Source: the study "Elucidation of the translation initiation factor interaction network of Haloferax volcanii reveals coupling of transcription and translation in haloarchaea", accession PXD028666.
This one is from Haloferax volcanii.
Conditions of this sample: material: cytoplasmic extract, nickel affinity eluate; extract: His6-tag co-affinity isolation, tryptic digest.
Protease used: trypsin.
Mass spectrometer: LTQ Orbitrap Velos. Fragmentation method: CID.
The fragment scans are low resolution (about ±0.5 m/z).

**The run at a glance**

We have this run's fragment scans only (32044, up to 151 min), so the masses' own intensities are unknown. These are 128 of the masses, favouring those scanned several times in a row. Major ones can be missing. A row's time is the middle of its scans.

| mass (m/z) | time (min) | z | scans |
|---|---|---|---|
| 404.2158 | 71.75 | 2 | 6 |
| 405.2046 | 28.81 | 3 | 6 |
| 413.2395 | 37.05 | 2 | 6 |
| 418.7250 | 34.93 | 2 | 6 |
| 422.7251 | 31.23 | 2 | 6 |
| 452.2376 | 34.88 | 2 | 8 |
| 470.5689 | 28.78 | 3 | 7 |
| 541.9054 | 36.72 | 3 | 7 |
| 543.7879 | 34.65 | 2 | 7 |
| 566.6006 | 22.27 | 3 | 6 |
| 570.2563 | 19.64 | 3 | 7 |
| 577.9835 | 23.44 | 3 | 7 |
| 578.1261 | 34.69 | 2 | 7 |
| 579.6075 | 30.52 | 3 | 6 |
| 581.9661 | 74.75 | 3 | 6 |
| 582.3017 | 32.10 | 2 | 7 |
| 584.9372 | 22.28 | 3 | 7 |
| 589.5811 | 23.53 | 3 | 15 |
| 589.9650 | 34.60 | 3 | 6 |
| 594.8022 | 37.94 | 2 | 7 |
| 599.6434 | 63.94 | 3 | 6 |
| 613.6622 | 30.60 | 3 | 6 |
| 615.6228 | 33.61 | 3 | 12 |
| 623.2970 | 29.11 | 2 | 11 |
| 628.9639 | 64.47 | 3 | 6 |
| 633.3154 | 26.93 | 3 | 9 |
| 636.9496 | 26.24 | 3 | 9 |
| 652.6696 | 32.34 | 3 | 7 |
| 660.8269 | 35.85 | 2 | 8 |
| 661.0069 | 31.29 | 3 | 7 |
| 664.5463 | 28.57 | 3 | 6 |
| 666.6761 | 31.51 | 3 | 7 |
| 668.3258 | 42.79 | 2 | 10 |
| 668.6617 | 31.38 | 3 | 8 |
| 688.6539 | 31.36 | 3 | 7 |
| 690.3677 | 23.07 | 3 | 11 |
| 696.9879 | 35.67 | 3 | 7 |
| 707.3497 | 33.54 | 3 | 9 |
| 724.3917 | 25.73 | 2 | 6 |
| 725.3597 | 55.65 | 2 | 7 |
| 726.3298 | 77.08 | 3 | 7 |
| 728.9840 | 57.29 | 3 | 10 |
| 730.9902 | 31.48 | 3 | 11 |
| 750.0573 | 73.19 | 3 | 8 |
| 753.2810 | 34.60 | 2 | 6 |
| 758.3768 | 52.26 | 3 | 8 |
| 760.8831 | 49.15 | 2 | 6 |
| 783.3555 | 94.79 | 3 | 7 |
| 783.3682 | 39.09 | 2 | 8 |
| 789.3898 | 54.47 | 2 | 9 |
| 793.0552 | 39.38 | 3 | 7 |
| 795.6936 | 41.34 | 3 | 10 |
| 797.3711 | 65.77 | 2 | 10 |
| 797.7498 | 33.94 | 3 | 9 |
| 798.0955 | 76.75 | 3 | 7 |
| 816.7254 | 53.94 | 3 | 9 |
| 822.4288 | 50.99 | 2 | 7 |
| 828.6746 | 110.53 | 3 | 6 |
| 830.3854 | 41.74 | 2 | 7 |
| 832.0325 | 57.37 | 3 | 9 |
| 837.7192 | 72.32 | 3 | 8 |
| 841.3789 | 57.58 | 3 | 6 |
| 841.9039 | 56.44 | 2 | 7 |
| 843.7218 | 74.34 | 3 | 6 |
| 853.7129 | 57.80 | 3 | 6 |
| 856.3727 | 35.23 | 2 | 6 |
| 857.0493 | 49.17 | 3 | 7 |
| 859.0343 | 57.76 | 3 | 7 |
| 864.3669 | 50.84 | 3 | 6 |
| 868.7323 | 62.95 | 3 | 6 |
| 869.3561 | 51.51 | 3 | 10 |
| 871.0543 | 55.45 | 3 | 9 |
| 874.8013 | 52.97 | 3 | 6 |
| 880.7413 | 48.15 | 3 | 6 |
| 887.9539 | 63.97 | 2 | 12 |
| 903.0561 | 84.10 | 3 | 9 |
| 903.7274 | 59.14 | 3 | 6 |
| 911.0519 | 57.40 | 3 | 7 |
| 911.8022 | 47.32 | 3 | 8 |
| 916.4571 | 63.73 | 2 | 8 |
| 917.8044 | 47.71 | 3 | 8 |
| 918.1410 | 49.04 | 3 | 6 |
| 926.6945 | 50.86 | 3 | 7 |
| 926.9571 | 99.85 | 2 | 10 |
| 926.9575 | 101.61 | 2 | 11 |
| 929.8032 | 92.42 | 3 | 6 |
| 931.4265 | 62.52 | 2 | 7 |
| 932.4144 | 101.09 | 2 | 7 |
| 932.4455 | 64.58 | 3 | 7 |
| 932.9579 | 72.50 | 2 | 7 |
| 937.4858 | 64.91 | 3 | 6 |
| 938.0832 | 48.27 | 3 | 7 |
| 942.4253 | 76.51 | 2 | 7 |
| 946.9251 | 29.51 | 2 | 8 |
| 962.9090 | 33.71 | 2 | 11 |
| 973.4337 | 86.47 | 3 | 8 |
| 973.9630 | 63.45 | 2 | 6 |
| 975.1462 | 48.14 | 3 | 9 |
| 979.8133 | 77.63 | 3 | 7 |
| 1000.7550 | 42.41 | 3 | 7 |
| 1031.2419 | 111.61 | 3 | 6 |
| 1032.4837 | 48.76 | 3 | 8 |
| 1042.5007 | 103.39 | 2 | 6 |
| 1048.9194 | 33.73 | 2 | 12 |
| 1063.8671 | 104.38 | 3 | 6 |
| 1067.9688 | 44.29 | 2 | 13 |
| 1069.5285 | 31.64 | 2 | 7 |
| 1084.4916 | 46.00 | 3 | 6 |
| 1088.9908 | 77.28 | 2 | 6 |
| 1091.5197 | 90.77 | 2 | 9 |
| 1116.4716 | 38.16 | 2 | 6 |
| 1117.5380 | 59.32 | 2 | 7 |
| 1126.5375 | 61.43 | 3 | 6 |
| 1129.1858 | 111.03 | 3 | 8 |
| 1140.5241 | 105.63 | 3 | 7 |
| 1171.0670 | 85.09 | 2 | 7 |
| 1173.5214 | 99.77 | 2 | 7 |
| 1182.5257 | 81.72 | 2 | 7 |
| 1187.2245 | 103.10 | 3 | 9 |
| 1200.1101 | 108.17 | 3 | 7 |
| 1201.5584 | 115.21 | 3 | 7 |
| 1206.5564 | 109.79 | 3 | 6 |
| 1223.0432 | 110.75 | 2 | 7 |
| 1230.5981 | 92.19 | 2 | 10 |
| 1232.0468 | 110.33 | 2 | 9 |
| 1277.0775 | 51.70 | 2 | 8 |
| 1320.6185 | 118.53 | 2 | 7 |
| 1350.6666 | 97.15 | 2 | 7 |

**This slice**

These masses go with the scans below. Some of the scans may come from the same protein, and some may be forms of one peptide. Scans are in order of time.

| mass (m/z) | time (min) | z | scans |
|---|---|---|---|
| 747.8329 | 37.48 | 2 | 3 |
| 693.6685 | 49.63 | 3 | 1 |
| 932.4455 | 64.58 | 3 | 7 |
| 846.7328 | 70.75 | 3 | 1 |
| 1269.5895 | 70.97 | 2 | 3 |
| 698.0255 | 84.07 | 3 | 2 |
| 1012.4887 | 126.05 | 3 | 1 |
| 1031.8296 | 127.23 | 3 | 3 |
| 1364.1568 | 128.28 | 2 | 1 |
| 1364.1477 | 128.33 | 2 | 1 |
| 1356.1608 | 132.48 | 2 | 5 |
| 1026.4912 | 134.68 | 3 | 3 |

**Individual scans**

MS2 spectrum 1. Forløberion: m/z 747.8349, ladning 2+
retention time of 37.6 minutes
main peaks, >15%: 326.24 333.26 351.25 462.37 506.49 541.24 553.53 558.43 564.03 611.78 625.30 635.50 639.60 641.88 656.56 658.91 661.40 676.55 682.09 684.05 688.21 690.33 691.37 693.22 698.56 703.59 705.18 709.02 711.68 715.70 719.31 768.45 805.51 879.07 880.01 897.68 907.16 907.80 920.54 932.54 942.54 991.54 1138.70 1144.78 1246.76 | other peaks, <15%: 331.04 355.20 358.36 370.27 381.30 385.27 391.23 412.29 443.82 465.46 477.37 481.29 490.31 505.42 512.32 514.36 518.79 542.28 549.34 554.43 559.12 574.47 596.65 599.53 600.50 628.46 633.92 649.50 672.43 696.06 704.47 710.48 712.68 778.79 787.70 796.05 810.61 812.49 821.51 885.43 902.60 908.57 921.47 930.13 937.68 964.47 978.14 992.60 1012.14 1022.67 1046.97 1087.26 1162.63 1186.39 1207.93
Peptide: IDQFADDHGYTGR
Estimated probability: 99%
Interpreted peaks:
- 333.26: y3
- 553.53: y5
- 554.43: y5 isotope
- 558.43: b5-17
- 633.92: y11^2+
- 672.43: b6-18 or y6-18
- 690.33: y6
- 691.37: y6 isotope
- 805.51: y7
- 902.60: y8-18
- 920.54: y8
- 921.47: y8 isotope
- 942.54: b8
- 991.54: y9
- 992.60: y9 isotope
- 1138.70: y10
- 1162.63: b10

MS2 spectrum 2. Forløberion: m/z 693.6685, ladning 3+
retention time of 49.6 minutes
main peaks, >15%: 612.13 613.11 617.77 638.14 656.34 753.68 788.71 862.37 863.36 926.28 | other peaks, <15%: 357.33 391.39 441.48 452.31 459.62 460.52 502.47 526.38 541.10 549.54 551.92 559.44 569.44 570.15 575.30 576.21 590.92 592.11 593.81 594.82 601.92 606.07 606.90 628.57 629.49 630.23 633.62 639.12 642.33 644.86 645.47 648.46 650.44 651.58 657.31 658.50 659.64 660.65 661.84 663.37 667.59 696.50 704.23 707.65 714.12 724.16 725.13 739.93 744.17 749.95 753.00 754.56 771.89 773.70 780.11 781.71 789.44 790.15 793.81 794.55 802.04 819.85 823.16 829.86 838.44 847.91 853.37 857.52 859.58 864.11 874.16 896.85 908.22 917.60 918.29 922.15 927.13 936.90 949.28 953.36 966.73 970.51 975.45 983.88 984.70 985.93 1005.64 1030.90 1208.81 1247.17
Peptide: IDQFADDHGYTGRSEVIR
Estimated probability: 99%
Interpreted peaks:
- 569.44: y10^2+
- 575.30: b5
- 617.77: y16^3+
- 638.14: y11^2+
- 656.34: y17^3+
- 753.00: y13^2+
- 788.71: y14^2+
- 862.37: y15^2+
- 917.60: y8
- 926.28: y16^2+
- 983.88: y17^2+

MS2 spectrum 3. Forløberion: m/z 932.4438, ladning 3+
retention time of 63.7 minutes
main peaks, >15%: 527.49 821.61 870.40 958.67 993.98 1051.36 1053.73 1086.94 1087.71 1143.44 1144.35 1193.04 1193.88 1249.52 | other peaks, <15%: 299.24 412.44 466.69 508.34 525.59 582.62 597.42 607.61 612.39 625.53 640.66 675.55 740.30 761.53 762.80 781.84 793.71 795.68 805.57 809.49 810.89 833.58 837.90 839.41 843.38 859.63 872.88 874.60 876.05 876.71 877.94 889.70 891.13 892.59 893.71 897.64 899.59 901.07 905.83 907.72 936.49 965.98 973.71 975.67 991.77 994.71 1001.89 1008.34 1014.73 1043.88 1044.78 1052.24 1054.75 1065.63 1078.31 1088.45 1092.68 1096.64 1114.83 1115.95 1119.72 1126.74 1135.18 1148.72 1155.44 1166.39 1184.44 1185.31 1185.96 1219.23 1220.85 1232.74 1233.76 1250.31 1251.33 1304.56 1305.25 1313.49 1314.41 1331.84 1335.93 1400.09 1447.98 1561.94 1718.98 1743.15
Peptide: VAQIVLADATHDETYDGSYQGERTR
Estimated probability: 99%
Interpreted peaks:
- 299.24: b3
- 412.44: b4
- 527.49: y9^2+
- 781.84: y13^2+
- 876.05: y23^3+
- 899.59: y24^3+
- 1051.36: y18^2+
- 1053.73: y9
- 1054.75: y9 isotope
- 1086.94: y19^2+
- 1119.72: b11
- 1143.44: y20^2+
- 1193.04: y21^2+
- 1249.52: y22^2+

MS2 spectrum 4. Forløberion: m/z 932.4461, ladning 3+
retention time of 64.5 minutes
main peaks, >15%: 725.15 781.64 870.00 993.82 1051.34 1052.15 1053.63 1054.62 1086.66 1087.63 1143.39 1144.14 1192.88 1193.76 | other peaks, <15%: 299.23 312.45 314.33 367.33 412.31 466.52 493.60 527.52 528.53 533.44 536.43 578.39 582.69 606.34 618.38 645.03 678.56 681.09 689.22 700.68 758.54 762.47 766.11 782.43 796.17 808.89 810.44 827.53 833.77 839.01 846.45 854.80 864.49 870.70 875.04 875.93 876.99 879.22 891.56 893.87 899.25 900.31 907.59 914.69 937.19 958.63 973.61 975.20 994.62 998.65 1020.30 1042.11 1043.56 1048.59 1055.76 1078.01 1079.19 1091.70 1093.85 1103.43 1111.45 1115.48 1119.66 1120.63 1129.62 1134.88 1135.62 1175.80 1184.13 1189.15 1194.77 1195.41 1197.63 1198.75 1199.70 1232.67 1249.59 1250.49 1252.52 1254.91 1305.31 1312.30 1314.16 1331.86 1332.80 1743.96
Same precursor as scan 3. Recurring here: that scan's b4, b11, y9, y13^2+, y18^2+, y19^2+, y20^2+ and y21^2+.
Peptide: VAQIVLADATHDETYDGSYQGERTR
Estimated probability: 99%
Interpreted peaks:
- 299.23: b3
- 412.31: b4
- 618.38: y5
- 781.64: y13^2+
- 810.44: b8
- 839.01: y14^2+
- 864.49: b9-17
- 870.00: y23-18^3+
- 907.59: y15^2+
- 993.82: y17^2+
- 1051.34: y18^2+
- 1053.63: y9
- 1054.62: y9 isotope
- 1086.66: y19^2+
- 1119.66: b11
- 1120.63: b11 isotope
- 1143.39: y20^2+
- 1192.88: y21^2+

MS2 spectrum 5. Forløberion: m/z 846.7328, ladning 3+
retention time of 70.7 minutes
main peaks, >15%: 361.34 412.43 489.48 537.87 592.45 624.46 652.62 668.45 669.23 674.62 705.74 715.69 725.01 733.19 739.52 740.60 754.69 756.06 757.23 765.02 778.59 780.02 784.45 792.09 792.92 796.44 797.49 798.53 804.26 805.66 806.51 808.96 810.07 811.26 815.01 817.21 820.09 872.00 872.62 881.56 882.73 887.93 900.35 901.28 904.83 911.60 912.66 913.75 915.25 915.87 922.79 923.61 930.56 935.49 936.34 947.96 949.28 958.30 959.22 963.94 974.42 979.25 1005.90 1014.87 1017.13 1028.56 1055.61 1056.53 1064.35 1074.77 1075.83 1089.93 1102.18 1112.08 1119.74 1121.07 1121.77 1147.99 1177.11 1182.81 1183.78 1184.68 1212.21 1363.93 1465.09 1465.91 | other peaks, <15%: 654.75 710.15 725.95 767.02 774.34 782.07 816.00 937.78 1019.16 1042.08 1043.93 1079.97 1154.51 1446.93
Compared with scan 3, the neutral mass is about 257.13 Da lighter. The peaks in common include that scan's b4 and b11. Shifted by that mass, divided by the ion's charge: scan 3's y9 to 796.44 (y7 here), y18^2+ to 922.79 (y16^2+ here), y19^2+ to 958.30 (y17^2+ here), y20^2+ to 1014.87 (y18^2+ here), y21^2+ to 1064.35 (y19^2+ here).
Peptide: VAQIVLADATHDETYDGSYQGER
Estimated probability: 99%
Interpreted peaks:
- 361.34: y3
- 412.43: b4
- 489.48: y4
- 624.46: b6
- 652.62: y5
- 733.19: b14^2+
- 739.52: y6
- 740.60: y6 isotope
- 796.44: y7
- 797.49: y7 isotope
- 872.00: b16^2+
- 881.56: b9
- 911.60: y8
- 912.66: y8 isotope
- 922.79: y16^2+
- 958.30: y17^2+
- 1014.87: y18^2+
- 1064.35: y19^2+
- 1074.77: y9
- 1075.83: y9 isotope
- 1089.93: b20^2+
- 1119.74: b11
- 1182.81: b22^2+
- 1184.68: y21^2+
- 1363.93: b13
- 1465.09: b14
- 1465.91: b14 isotope

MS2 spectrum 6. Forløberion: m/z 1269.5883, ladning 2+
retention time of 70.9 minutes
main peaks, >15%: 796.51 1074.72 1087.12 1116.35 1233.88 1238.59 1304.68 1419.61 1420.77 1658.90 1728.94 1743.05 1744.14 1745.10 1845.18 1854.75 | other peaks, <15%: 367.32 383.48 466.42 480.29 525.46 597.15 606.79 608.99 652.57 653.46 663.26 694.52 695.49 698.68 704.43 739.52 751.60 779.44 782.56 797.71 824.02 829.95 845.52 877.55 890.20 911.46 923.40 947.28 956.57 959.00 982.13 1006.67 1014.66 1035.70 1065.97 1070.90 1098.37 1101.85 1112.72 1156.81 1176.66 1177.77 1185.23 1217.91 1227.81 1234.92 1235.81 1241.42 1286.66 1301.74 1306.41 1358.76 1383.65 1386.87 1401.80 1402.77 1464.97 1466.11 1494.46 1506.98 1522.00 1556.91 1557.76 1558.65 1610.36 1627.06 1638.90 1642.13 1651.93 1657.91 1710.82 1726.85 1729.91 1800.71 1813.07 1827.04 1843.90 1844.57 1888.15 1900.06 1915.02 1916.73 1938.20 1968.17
The same neutral mass as scan 5, at another charge and at about the same time. Recurring here: scan 5's b14, y5, y6, y7, y8, y9 and y18^2+.
Peptide: VAQIVLADATHDETYDGSYQGER
Estimated probability: 99%
Interpreted peaks:
- 606.79: b6-18
- 652.57: y5
- 695.49: b7
- 739.52: y6
- 782.56: a8
- 796.51: y7
- 911.46: y8
- 1014.66: y18^2+
- 1074.72: y9
- 1101.85: b11-18
- 1217.91: b12-17
- 1286.66: y11-18
- 1304.68: y11
- 1401.80: y12-18
- 1402.77: y12-17
- 1419.61: y12
- 1464.97: b14
- 1556.91: y13
- 1557.76: y13 isotope
- 1657.91: y14
- 1710.82: y15-18
- 1728.94: y15
- 1729.91: y15 isotope
- 1743.05: b16
- 1744.14: b16 isotope
- 1827.04: y16-17
- 1843.90: y16
- 1915.02: y17

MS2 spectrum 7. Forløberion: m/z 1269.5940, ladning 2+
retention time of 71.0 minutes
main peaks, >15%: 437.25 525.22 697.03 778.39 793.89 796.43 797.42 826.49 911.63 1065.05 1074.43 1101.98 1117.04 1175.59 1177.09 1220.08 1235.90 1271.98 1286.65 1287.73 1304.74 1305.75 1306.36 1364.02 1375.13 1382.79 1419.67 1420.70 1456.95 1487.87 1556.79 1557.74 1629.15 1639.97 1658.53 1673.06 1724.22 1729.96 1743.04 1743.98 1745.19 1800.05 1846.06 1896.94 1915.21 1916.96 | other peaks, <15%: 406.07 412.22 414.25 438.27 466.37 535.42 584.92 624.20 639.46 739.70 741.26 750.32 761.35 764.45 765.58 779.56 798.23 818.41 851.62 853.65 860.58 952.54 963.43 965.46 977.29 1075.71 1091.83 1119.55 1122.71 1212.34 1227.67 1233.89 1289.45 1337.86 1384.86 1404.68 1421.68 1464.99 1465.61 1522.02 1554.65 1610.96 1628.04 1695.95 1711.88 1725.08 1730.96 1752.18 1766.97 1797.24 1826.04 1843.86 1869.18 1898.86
Same neutral mass as scan 5, at another charge and at about the same time. Shared peaks include scan 5's b4, b11, b13, b14, y6, y7, y8 and y9.
Peptide: VAQIVLADATHDETYDGSYQGER
Estimated probability: 99%
Interpreted peaks:
- 412.22: b4
- 739.70: y6
- 796.43: y7
- 853.65: a9
- 911.63: y8
- 1074.43: y9
- 1091.83: a11
- 1119.55: b11
- 1175.59: y10
- 1220.08: y22^2+
- 1304.74: y11
- 1305.75: y11 isotope
- 1364.02: b13
- 1419.67: y12
- 1420.70: y12 isotope
- 1464.99: b14
- 1556.79: y13
- 1557.74: y13 isotope
- 1610.96: b15-17
- 1628.04: b15
- 1711.88: y15-17
- 1743.04: b16
- 1743.98: b16 isotope
- 1800.05: b17
- 1826.04: y16-18
- 1843.86: y16
- 1896.94: y17-18
- 1915.21: y17

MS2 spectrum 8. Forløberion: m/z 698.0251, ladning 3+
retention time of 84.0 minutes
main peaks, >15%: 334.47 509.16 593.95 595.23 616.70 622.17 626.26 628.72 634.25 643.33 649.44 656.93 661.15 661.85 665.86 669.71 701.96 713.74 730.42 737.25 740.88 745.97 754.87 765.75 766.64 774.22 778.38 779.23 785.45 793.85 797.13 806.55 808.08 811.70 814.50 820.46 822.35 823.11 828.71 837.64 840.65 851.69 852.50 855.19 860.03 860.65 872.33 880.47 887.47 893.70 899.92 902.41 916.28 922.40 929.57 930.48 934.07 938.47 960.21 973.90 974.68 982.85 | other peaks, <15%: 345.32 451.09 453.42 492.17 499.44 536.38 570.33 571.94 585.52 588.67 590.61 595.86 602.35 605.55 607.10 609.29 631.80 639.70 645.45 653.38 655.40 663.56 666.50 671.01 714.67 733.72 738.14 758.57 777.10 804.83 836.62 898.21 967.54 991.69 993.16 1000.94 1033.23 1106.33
Peptide: SEVIREASRNLLGEFEDK
Estimated probability: 40%
Interpreted peaks:
- 571.94: b10^2+
- 626.26: y16^3+
- 628.72: b11^2+
- 649.44: b17^3+
- 785.45: b7
- 851.69: b15^2+
- 872.33: b8
- 916.28: b16^2+
- 938.47: y16^2+
- 973.90: b17^2+

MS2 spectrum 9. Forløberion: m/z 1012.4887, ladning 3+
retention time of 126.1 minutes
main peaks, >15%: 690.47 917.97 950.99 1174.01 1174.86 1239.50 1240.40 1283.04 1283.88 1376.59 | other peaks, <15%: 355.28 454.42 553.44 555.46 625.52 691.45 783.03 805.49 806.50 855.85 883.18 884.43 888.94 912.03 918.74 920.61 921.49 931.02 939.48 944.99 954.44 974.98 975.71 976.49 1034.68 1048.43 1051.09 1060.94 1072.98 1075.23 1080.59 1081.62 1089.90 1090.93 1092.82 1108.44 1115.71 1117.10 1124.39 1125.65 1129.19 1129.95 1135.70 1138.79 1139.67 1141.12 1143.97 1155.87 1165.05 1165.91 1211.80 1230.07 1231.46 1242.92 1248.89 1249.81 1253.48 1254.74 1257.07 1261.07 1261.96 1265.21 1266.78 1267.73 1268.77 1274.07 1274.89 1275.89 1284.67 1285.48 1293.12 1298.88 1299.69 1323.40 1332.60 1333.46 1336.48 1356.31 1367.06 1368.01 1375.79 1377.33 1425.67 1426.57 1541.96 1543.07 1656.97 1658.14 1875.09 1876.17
Against scan 1, the neutral mass is about 1540.79 Da heavier. The peaks in common include that scan's y5, y7, y8 and y10.
Peptide: SVVSVSMPEELLNRIDQFADDHGYTGR
Estimated probability: 99%
Interpreted peaks:
- 355.28: b4-18
- 454.42: b5-18
- 553.44: y5
- 690.47: y6 or b7
- 805.49: y7
- 806.50: y7 isotope
- 920.61: y8
- 1138.79: y10
- 1174.01: y20^2+ or b21^2+
- 1239.50: y21^2+
- 1266.78: y11
- 1267.73: y11 isotope
- 1274.07: y22-18^2+ or y22-17^2+
- 1283.04: y22^2+
- 1332.60: y23^2+
- 1375.79: y24^2+
- 1425.67: y25^2+
- 1541.96: b14
- 1543.07: b14 isotope

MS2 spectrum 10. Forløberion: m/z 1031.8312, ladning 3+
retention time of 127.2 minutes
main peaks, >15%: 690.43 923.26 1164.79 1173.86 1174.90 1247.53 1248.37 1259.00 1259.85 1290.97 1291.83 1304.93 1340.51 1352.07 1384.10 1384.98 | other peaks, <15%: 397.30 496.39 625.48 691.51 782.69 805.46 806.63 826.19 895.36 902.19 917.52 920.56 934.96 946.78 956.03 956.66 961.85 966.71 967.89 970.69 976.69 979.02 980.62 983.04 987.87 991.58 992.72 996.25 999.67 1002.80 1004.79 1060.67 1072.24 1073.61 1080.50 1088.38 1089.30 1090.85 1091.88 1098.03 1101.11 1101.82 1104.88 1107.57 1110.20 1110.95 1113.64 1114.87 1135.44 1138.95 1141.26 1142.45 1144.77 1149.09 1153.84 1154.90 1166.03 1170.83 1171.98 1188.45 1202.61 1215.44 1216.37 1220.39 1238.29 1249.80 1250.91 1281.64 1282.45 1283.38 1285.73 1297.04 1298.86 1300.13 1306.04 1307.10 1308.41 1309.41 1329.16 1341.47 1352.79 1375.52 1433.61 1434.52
Against scan 1, the neutral mass is about 1598.82 Da heavier. Recurring here: scan 1's y6, y7, y8 and y9.
Peptide: [Acetyl]-SVVSVSM[Oxidation]PEELLNRIDQFADDHGYTGR
Estimated probability: 90%
Interpreted peaks:
- 397.30: b4-18
- 496.39: y4 or b5-18
- 690.43: y6
- 691.51: y6 isotope
- 805.46: y7
- 806.63: y7 isotope
- 920.56: y8
- 956.03: y25^3+
- 991.58: y9
- 996.25: y17^2+
- 1060.67: y18^2+
- 1164.79: y20-18^2+
- 1173.86: y20^2+
- 1202.61: b21^2+
- 1247.53: y21^2+
- 1290.97: y22^2+
- 1340.51: y23^2+
- 1384.10: y24^2+

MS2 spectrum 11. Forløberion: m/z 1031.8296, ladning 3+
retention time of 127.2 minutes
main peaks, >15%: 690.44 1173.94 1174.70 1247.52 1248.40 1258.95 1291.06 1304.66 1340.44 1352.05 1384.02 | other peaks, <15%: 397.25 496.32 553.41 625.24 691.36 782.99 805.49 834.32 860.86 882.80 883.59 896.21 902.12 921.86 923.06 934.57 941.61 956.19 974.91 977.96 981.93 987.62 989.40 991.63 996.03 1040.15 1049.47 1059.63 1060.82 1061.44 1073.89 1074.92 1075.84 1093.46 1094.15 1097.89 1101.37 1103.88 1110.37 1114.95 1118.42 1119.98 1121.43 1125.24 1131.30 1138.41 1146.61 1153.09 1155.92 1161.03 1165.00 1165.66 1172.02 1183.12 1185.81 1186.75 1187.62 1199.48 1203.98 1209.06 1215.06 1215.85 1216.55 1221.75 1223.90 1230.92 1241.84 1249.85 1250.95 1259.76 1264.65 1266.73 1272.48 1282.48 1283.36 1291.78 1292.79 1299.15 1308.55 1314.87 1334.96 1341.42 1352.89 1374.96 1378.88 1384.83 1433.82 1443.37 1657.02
The same precursor as scan 10 and at about the same time. Shared peaks include scan 10's y6, y7, y17^2+, y20^2+, y21^2+, y22^2+, y23^2+ and y24^2+.
Peptide: [Acetyl]-SVVSVSM[Oxidation]PEELLNRIDQFADDHGYTGR
Estimated probability: 90%
Interpreted peaks:
- 397.25: b4-18
- 553.41: y5
- 690.44: y6
- 691.36: y6 isotope
- 805.49: y7
- 860.86: y22^3+ or b23-18^3+
- 882.80: y15^2+
- 923.06: y24^3+
- 996.03: y17^2+
- 1121.43: y10-17
- 1125.24: y19^2+
- 1138.41: y10
- 1173.94: y20^2+
- 1216.55: b11
- 1247.52: y21^2+
- 1266.73: y11
- 1291.06: y22^2+
- 1340.44: y23^2+
- 1384.02: y24^2+

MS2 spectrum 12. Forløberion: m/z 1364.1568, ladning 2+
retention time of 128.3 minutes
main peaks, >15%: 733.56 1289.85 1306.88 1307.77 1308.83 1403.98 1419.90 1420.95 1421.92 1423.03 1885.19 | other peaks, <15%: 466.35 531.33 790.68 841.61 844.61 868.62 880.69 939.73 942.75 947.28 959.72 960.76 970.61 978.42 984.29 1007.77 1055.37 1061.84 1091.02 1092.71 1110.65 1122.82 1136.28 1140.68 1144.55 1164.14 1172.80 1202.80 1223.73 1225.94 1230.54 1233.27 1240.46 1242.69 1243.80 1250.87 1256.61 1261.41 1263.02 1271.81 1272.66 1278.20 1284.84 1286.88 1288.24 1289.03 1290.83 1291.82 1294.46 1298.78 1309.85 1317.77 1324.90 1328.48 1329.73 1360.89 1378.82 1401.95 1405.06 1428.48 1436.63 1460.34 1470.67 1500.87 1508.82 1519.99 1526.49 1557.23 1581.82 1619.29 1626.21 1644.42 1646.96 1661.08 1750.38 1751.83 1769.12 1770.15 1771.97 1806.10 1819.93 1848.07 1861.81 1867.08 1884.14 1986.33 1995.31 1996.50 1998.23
Peptide: ATKDTLTIDYSVLPVDDFGPLADM[Oxidation]N
Estimated probability: 99%
Interpreted peaks:
- 466.35: y4
- 733.56: y7
- 844.61: b8
- 880.69: y8
- 942.75: b9-17
- 959.72: b9
- 960.76: b9 isotope
- 1092.71: y10-18
- 1110.65: y10
- 1122.82: b10
- 1306.88: y12
- 1307.77: y12 isotope
- 1403.98: b13-18
- 1405.06: b13-18 isotope
- 1419.90: y13
- 1420.95: y13 isotope
- 1421.92: b13
- 1423.03: b13 isotope
- 1500.87: y14-18
- 1769.12: y16
- 1770.15: y16 isotope
- 1848.07: b17
- 1867.08: y17-17
- 1884.14: y17
- 1995.31: b18
- 1996.50: b18 isotope

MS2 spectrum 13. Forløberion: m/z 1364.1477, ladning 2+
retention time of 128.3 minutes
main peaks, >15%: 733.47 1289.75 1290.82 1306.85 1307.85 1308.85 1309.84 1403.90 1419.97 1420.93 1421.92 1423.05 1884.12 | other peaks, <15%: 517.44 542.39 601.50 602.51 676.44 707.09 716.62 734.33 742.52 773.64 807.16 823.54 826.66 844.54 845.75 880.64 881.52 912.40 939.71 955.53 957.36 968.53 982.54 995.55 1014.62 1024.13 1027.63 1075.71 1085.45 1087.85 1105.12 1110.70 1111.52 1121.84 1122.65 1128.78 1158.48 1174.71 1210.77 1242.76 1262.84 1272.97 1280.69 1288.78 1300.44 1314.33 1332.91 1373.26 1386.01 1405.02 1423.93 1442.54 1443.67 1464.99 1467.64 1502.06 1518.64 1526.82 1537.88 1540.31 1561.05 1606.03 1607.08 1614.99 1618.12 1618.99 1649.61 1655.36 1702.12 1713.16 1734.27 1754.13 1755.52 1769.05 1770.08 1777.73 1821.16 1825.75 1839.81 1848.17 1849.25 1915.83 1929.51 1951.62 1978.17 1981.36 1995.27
Same precursor as scan 12 and at about the same time. Recurring here: scan 12's b18, y7, y8, y10, y12, y13, y16 and y17.
Peptide: ATKDTLTIDYSVLPVDDFGPLADM[Oxidation]N
Estimated probability: 90%
Interpreted peaks:
- 517.44: b5
- 676.44: y6
- 716.62: y7-17
- 733.47: y7
- 734.33: y7 isotope
- 826.66: b8-18
- 844.54: b8
- 880.64: y8
- 881.52: y8 isotope
- 995.55: y9
- 1110.70: y10
- 1122.65: b10
- 1288.78: y12-18
- 1289.75: y12-17
- 1306.85: y12
- 1307.85: y12 isotope
- 1403.90: b13-18
- 1419.97: y13
- 1420.93: y13 isotope
- 1421.92: b13
- 1423.05: b13 isotope
- 1606.03: y15
- 1607.08: y15 isotope
- 1618.12: b15
- 1769.05: y16
- 1848.17: b17
- 1849.25: b17 isotope
- 1884.12: y17
- 1978.17: b18-17
- 1995.27: b18

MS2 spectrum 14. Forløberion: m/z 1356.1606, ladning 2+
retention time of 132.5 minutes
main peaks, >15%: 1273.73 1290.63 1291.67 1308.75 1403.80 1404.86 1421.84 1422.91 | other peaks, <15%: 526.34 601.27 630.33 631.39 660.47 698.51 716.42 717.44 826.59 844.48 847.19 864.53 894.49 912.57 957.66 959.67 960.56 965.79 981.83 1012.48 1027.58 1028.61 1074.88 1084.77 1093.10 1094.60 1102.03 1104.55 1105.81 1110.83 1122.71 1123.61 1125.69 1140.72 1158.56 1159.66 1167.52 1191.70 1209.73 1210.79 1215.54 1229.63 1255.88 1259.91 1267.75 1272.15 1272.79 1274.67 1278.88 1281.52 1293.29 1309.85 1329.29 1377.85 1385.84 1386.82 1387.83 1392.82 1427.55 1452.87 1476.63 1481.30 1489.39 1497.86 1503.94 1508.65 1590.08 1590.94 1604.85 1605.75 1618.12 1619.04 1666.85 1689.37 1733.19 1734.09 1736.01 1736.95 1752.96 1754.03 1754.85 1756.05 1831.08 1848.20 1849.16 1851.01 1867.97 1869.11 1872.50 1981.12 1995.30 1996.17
Against scan 13, this peptide measures about 15.97 Da lighter. Shared peaks include that scan's b8, b10, b13 and b15. Shifted by that mass: that scan's y6 to 660.47, y7 to 717.44, y8 to 864.53, y10 to 1094.60, y12 to 1290.63.
Peptide: ATKDTLTIDYSVLPVDDFGPLADMN
Estimated probability: 99%
Interpreted peaks:
- 630.33: b6
- 660.47: y6
- 717.44: y7
- 826.59: b8-18
- 844.48: b8
- 864.53: y8
- 959.67: b9
- 960.56: b9 isotope
- 1094.60: y10
- 1105.81: b10-17
- 1122.71: b10
- 1123.61: b10 isotope
- 1191.70: b11-18
- 1209.73: b11
- 1272.79: y12-18
- 1273.73: y12-17
- 1274.67: y12-17 isotope
- 1290.63: y12
- 1291.67: y12 isotope
- 1308.75: b12
- 1309.85: b12 isotope
- 1385.84: y13-18
- 1386.82: y13-17
- 1387.83: y13-17 isotope
- 1403.80: y13
- 1421.84: b13
- 1422.91: b13 isotope
- 1590.08: a15 or y15
- 1618.12: b15
- 1619.04: b15 isotope
- 1736.01: y16-17
- 1736.95: y16-17 isotope
- 1752.96: y16
- 1754.03: y16 isotope
- 1831.08: b17-17
- 1851.01: y17-17
- 1867.97: y17
- 1869.11: y17 isotope

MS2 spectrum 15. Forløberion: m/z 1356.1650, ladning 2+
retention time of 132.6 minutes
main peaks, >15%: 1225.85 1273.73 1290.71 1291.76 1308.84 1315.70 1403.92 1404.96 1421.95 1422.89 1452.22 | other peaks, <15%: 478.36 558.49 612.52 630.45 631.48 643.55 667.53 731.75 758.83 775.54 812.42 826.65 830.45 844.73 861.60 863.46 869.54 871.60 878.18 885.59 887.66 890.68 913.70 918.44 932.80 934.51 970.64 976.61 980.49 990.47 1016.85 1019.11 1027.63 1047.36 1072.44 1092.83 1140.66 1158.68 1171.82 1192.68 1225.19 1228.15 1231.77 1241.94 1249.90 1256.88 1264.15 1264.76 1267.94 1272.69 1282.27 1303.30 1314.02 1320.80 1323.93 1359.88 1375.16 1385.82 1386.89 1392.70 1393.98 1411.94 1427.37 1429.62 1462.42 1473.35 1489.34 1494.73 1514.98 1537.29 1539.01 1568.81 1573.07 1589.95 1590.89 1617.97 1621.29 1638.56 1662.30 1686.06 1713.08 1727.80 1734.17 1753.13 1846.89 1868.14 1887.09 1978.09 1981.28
The same precursor as scan 14 and at about the same time. The peaks in common include scan 14's b6, b8, b12, b13, b15, y12, y16 and y17.
Peptide: ATKDTLTIDYSVLPVDDFGPLADMN
Estimated probability: 90%
Interpreted peaks:
- 612.52: b6-18
- 630.45: b6
- 826.65: b8-18
- 844.73: b8
- 1192.68: b11-17
- 1272.69: y12-18
- 1273.73: y12-17
- 1290.71: y12
- 1291.76: y12 isotope
- 1308.84: b12
- 1320.80: y24^2+
- 1385.82: y13-18
- 1386.89: y13-17
- 1393.98: a13
- 1403.92: y13 or b13-18
- 1421.95: b13
- 1422.89: b13 isotope
- 1589.95: y15
- 1590.89: y15 isotope
- 1617.97: b15
- 1753.13: y16
- 1868.14: y17
- 1978.09: b18-17

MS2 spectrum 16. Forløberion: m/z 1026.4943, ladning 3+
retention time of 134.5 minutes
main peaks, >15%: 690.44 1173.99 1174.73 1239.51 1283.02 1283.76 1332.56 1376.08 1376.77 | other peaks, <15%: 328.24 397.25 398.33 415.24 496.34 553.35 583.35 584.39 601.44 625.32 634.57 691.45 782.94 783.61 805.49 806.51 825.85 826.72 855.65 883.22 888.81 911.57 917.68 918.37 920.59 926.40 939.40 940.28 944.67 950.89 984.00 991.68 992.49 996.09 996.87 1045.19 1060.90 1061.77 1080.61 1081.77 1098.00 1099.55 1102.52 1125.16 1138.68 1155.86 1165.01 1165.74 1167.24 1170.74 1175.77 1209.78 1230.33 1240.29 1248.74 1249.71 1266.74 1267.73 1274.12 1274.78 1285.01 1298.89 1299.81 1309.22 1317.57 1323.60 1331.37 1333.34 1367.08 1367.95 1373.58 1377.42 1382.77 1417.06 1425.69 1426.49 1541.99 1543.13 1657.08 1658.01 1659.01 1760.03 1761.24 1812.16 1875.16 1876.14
Compared with scan 11, this peptide measures about 16.01 Da lighter. The peaks in common include that scan's y5, y6, y7, y11, y15^2+, y17^2+ and y20^2+. Shifted by that mass, divided by the ion's charge: scan 11's y21^2+ to 1239.51, y22^2+ to 1283.02, y23^2+ to 1332.56, y24^2+ to 1376.08, y24^3+ to 917.68.
Peptide: [Acetyl]-SVVSVSMPEELLNRIDQFADDHGYTGR
Estimated probability: 99%
Interpreted peaks:
- 328.24: b3
- 397.25: b4-18
- 398.33: b4-18 isotope
- 415.24: b4
- 553.35: y5
- 690.44: y6
- 782.94: y20^3+
- 805.49: y7
- 806.51: y7 isotope
- 883.22: y15^2+
- 888.81: y23^3+
- 917.68: y24^3+
- 920.59: y8
- 950.89: y25^3+
- 991.68: y9
- 992.49: y9 isotope
- 996.09: y17^2+
- 1060.90: y18^2+
- 1165.01: y20-18^2+ or y20-17^2+
- 1173.99: y20^2+
- 1230.33: y21-18^2+
- 1239.51: y21^2+
- 1266.74: y11
- 1267.73: y11 isotope
- 1283.02: y22^2+
- 1332.56: y23^2+
- 1376.08: y24^2+

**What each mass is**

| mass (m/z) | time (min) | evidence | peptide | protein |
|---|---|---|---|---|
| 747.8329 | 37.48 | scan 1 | IDQFADDHGYTGR | nikR |
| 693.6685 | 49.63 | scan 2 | IDQFADDHGYTGRSEVIR | nikR |
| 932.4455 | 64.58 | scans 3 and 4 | VAQIVLADATHDETYDGSYQGERTR | Deoxyuridine 5'-triphosphate nucleotidohydrolase (A0A558GEB3) |
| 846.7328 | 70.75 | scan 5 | VAQIVLADATHDETYDGSYQGER | Deoxyuridine 5'-triphosphate nucleotidohydrolase (A0A558GEB3) |
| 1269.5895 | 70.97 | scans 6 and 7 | VAQIVLADATHDETYDGSYQGER | Deoxyuridine 5'-triphosphate nucleotidohydrolase (A0A558GEB3) |
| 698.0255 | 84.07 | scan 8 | SEVIREASRNLLGEFEDK (only a guess) | nikR, if the peptide is right |
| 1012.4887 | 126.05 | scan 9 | SVVSVSMPEELLNRIDQFADDHGYTGR | nikR |
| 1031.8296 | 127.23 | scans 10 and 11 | [Acetyl]-SVVSVSM[Oxidation]PEELLNRIDQFADDHGYTGR | nikR |
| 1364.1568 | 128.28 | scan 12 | ATKDTLTIDYSVLPVDDFGPLADM[Oxidation]N | nikR |
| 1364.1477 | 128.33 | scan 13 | ATKDTLTIDYSVLPVDDFGPLADM[Oxidation]N | nikR |
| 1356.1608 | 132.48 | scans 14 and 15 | ATKDTLTIDYSVLPVDDFGPLADMN | nikR |
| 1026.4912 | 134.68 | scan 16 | [Acetyl]-SVVSVSMPEELLNRIDQFADDHGYTGR | nikR |

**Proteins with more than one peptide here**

- Scans 1, 2, 9, 10, 11, 12, 13, 14, 15 and 16: 4 peptides of Putative nickel-responsive regulator (nikR, A0A558G1C1). These scans cover residues 2-33 and 118-142 of its 142 residues. Scan 8 may belong here too.
- Scans 3, 4, 5, 6 and 7: 2 peptides of Deoxyuridine 5'-triphosphate nucleotidohydrolase (FQA18_03065, A0A558GEB3). These scans cover residues 133-157 of its 157 residues.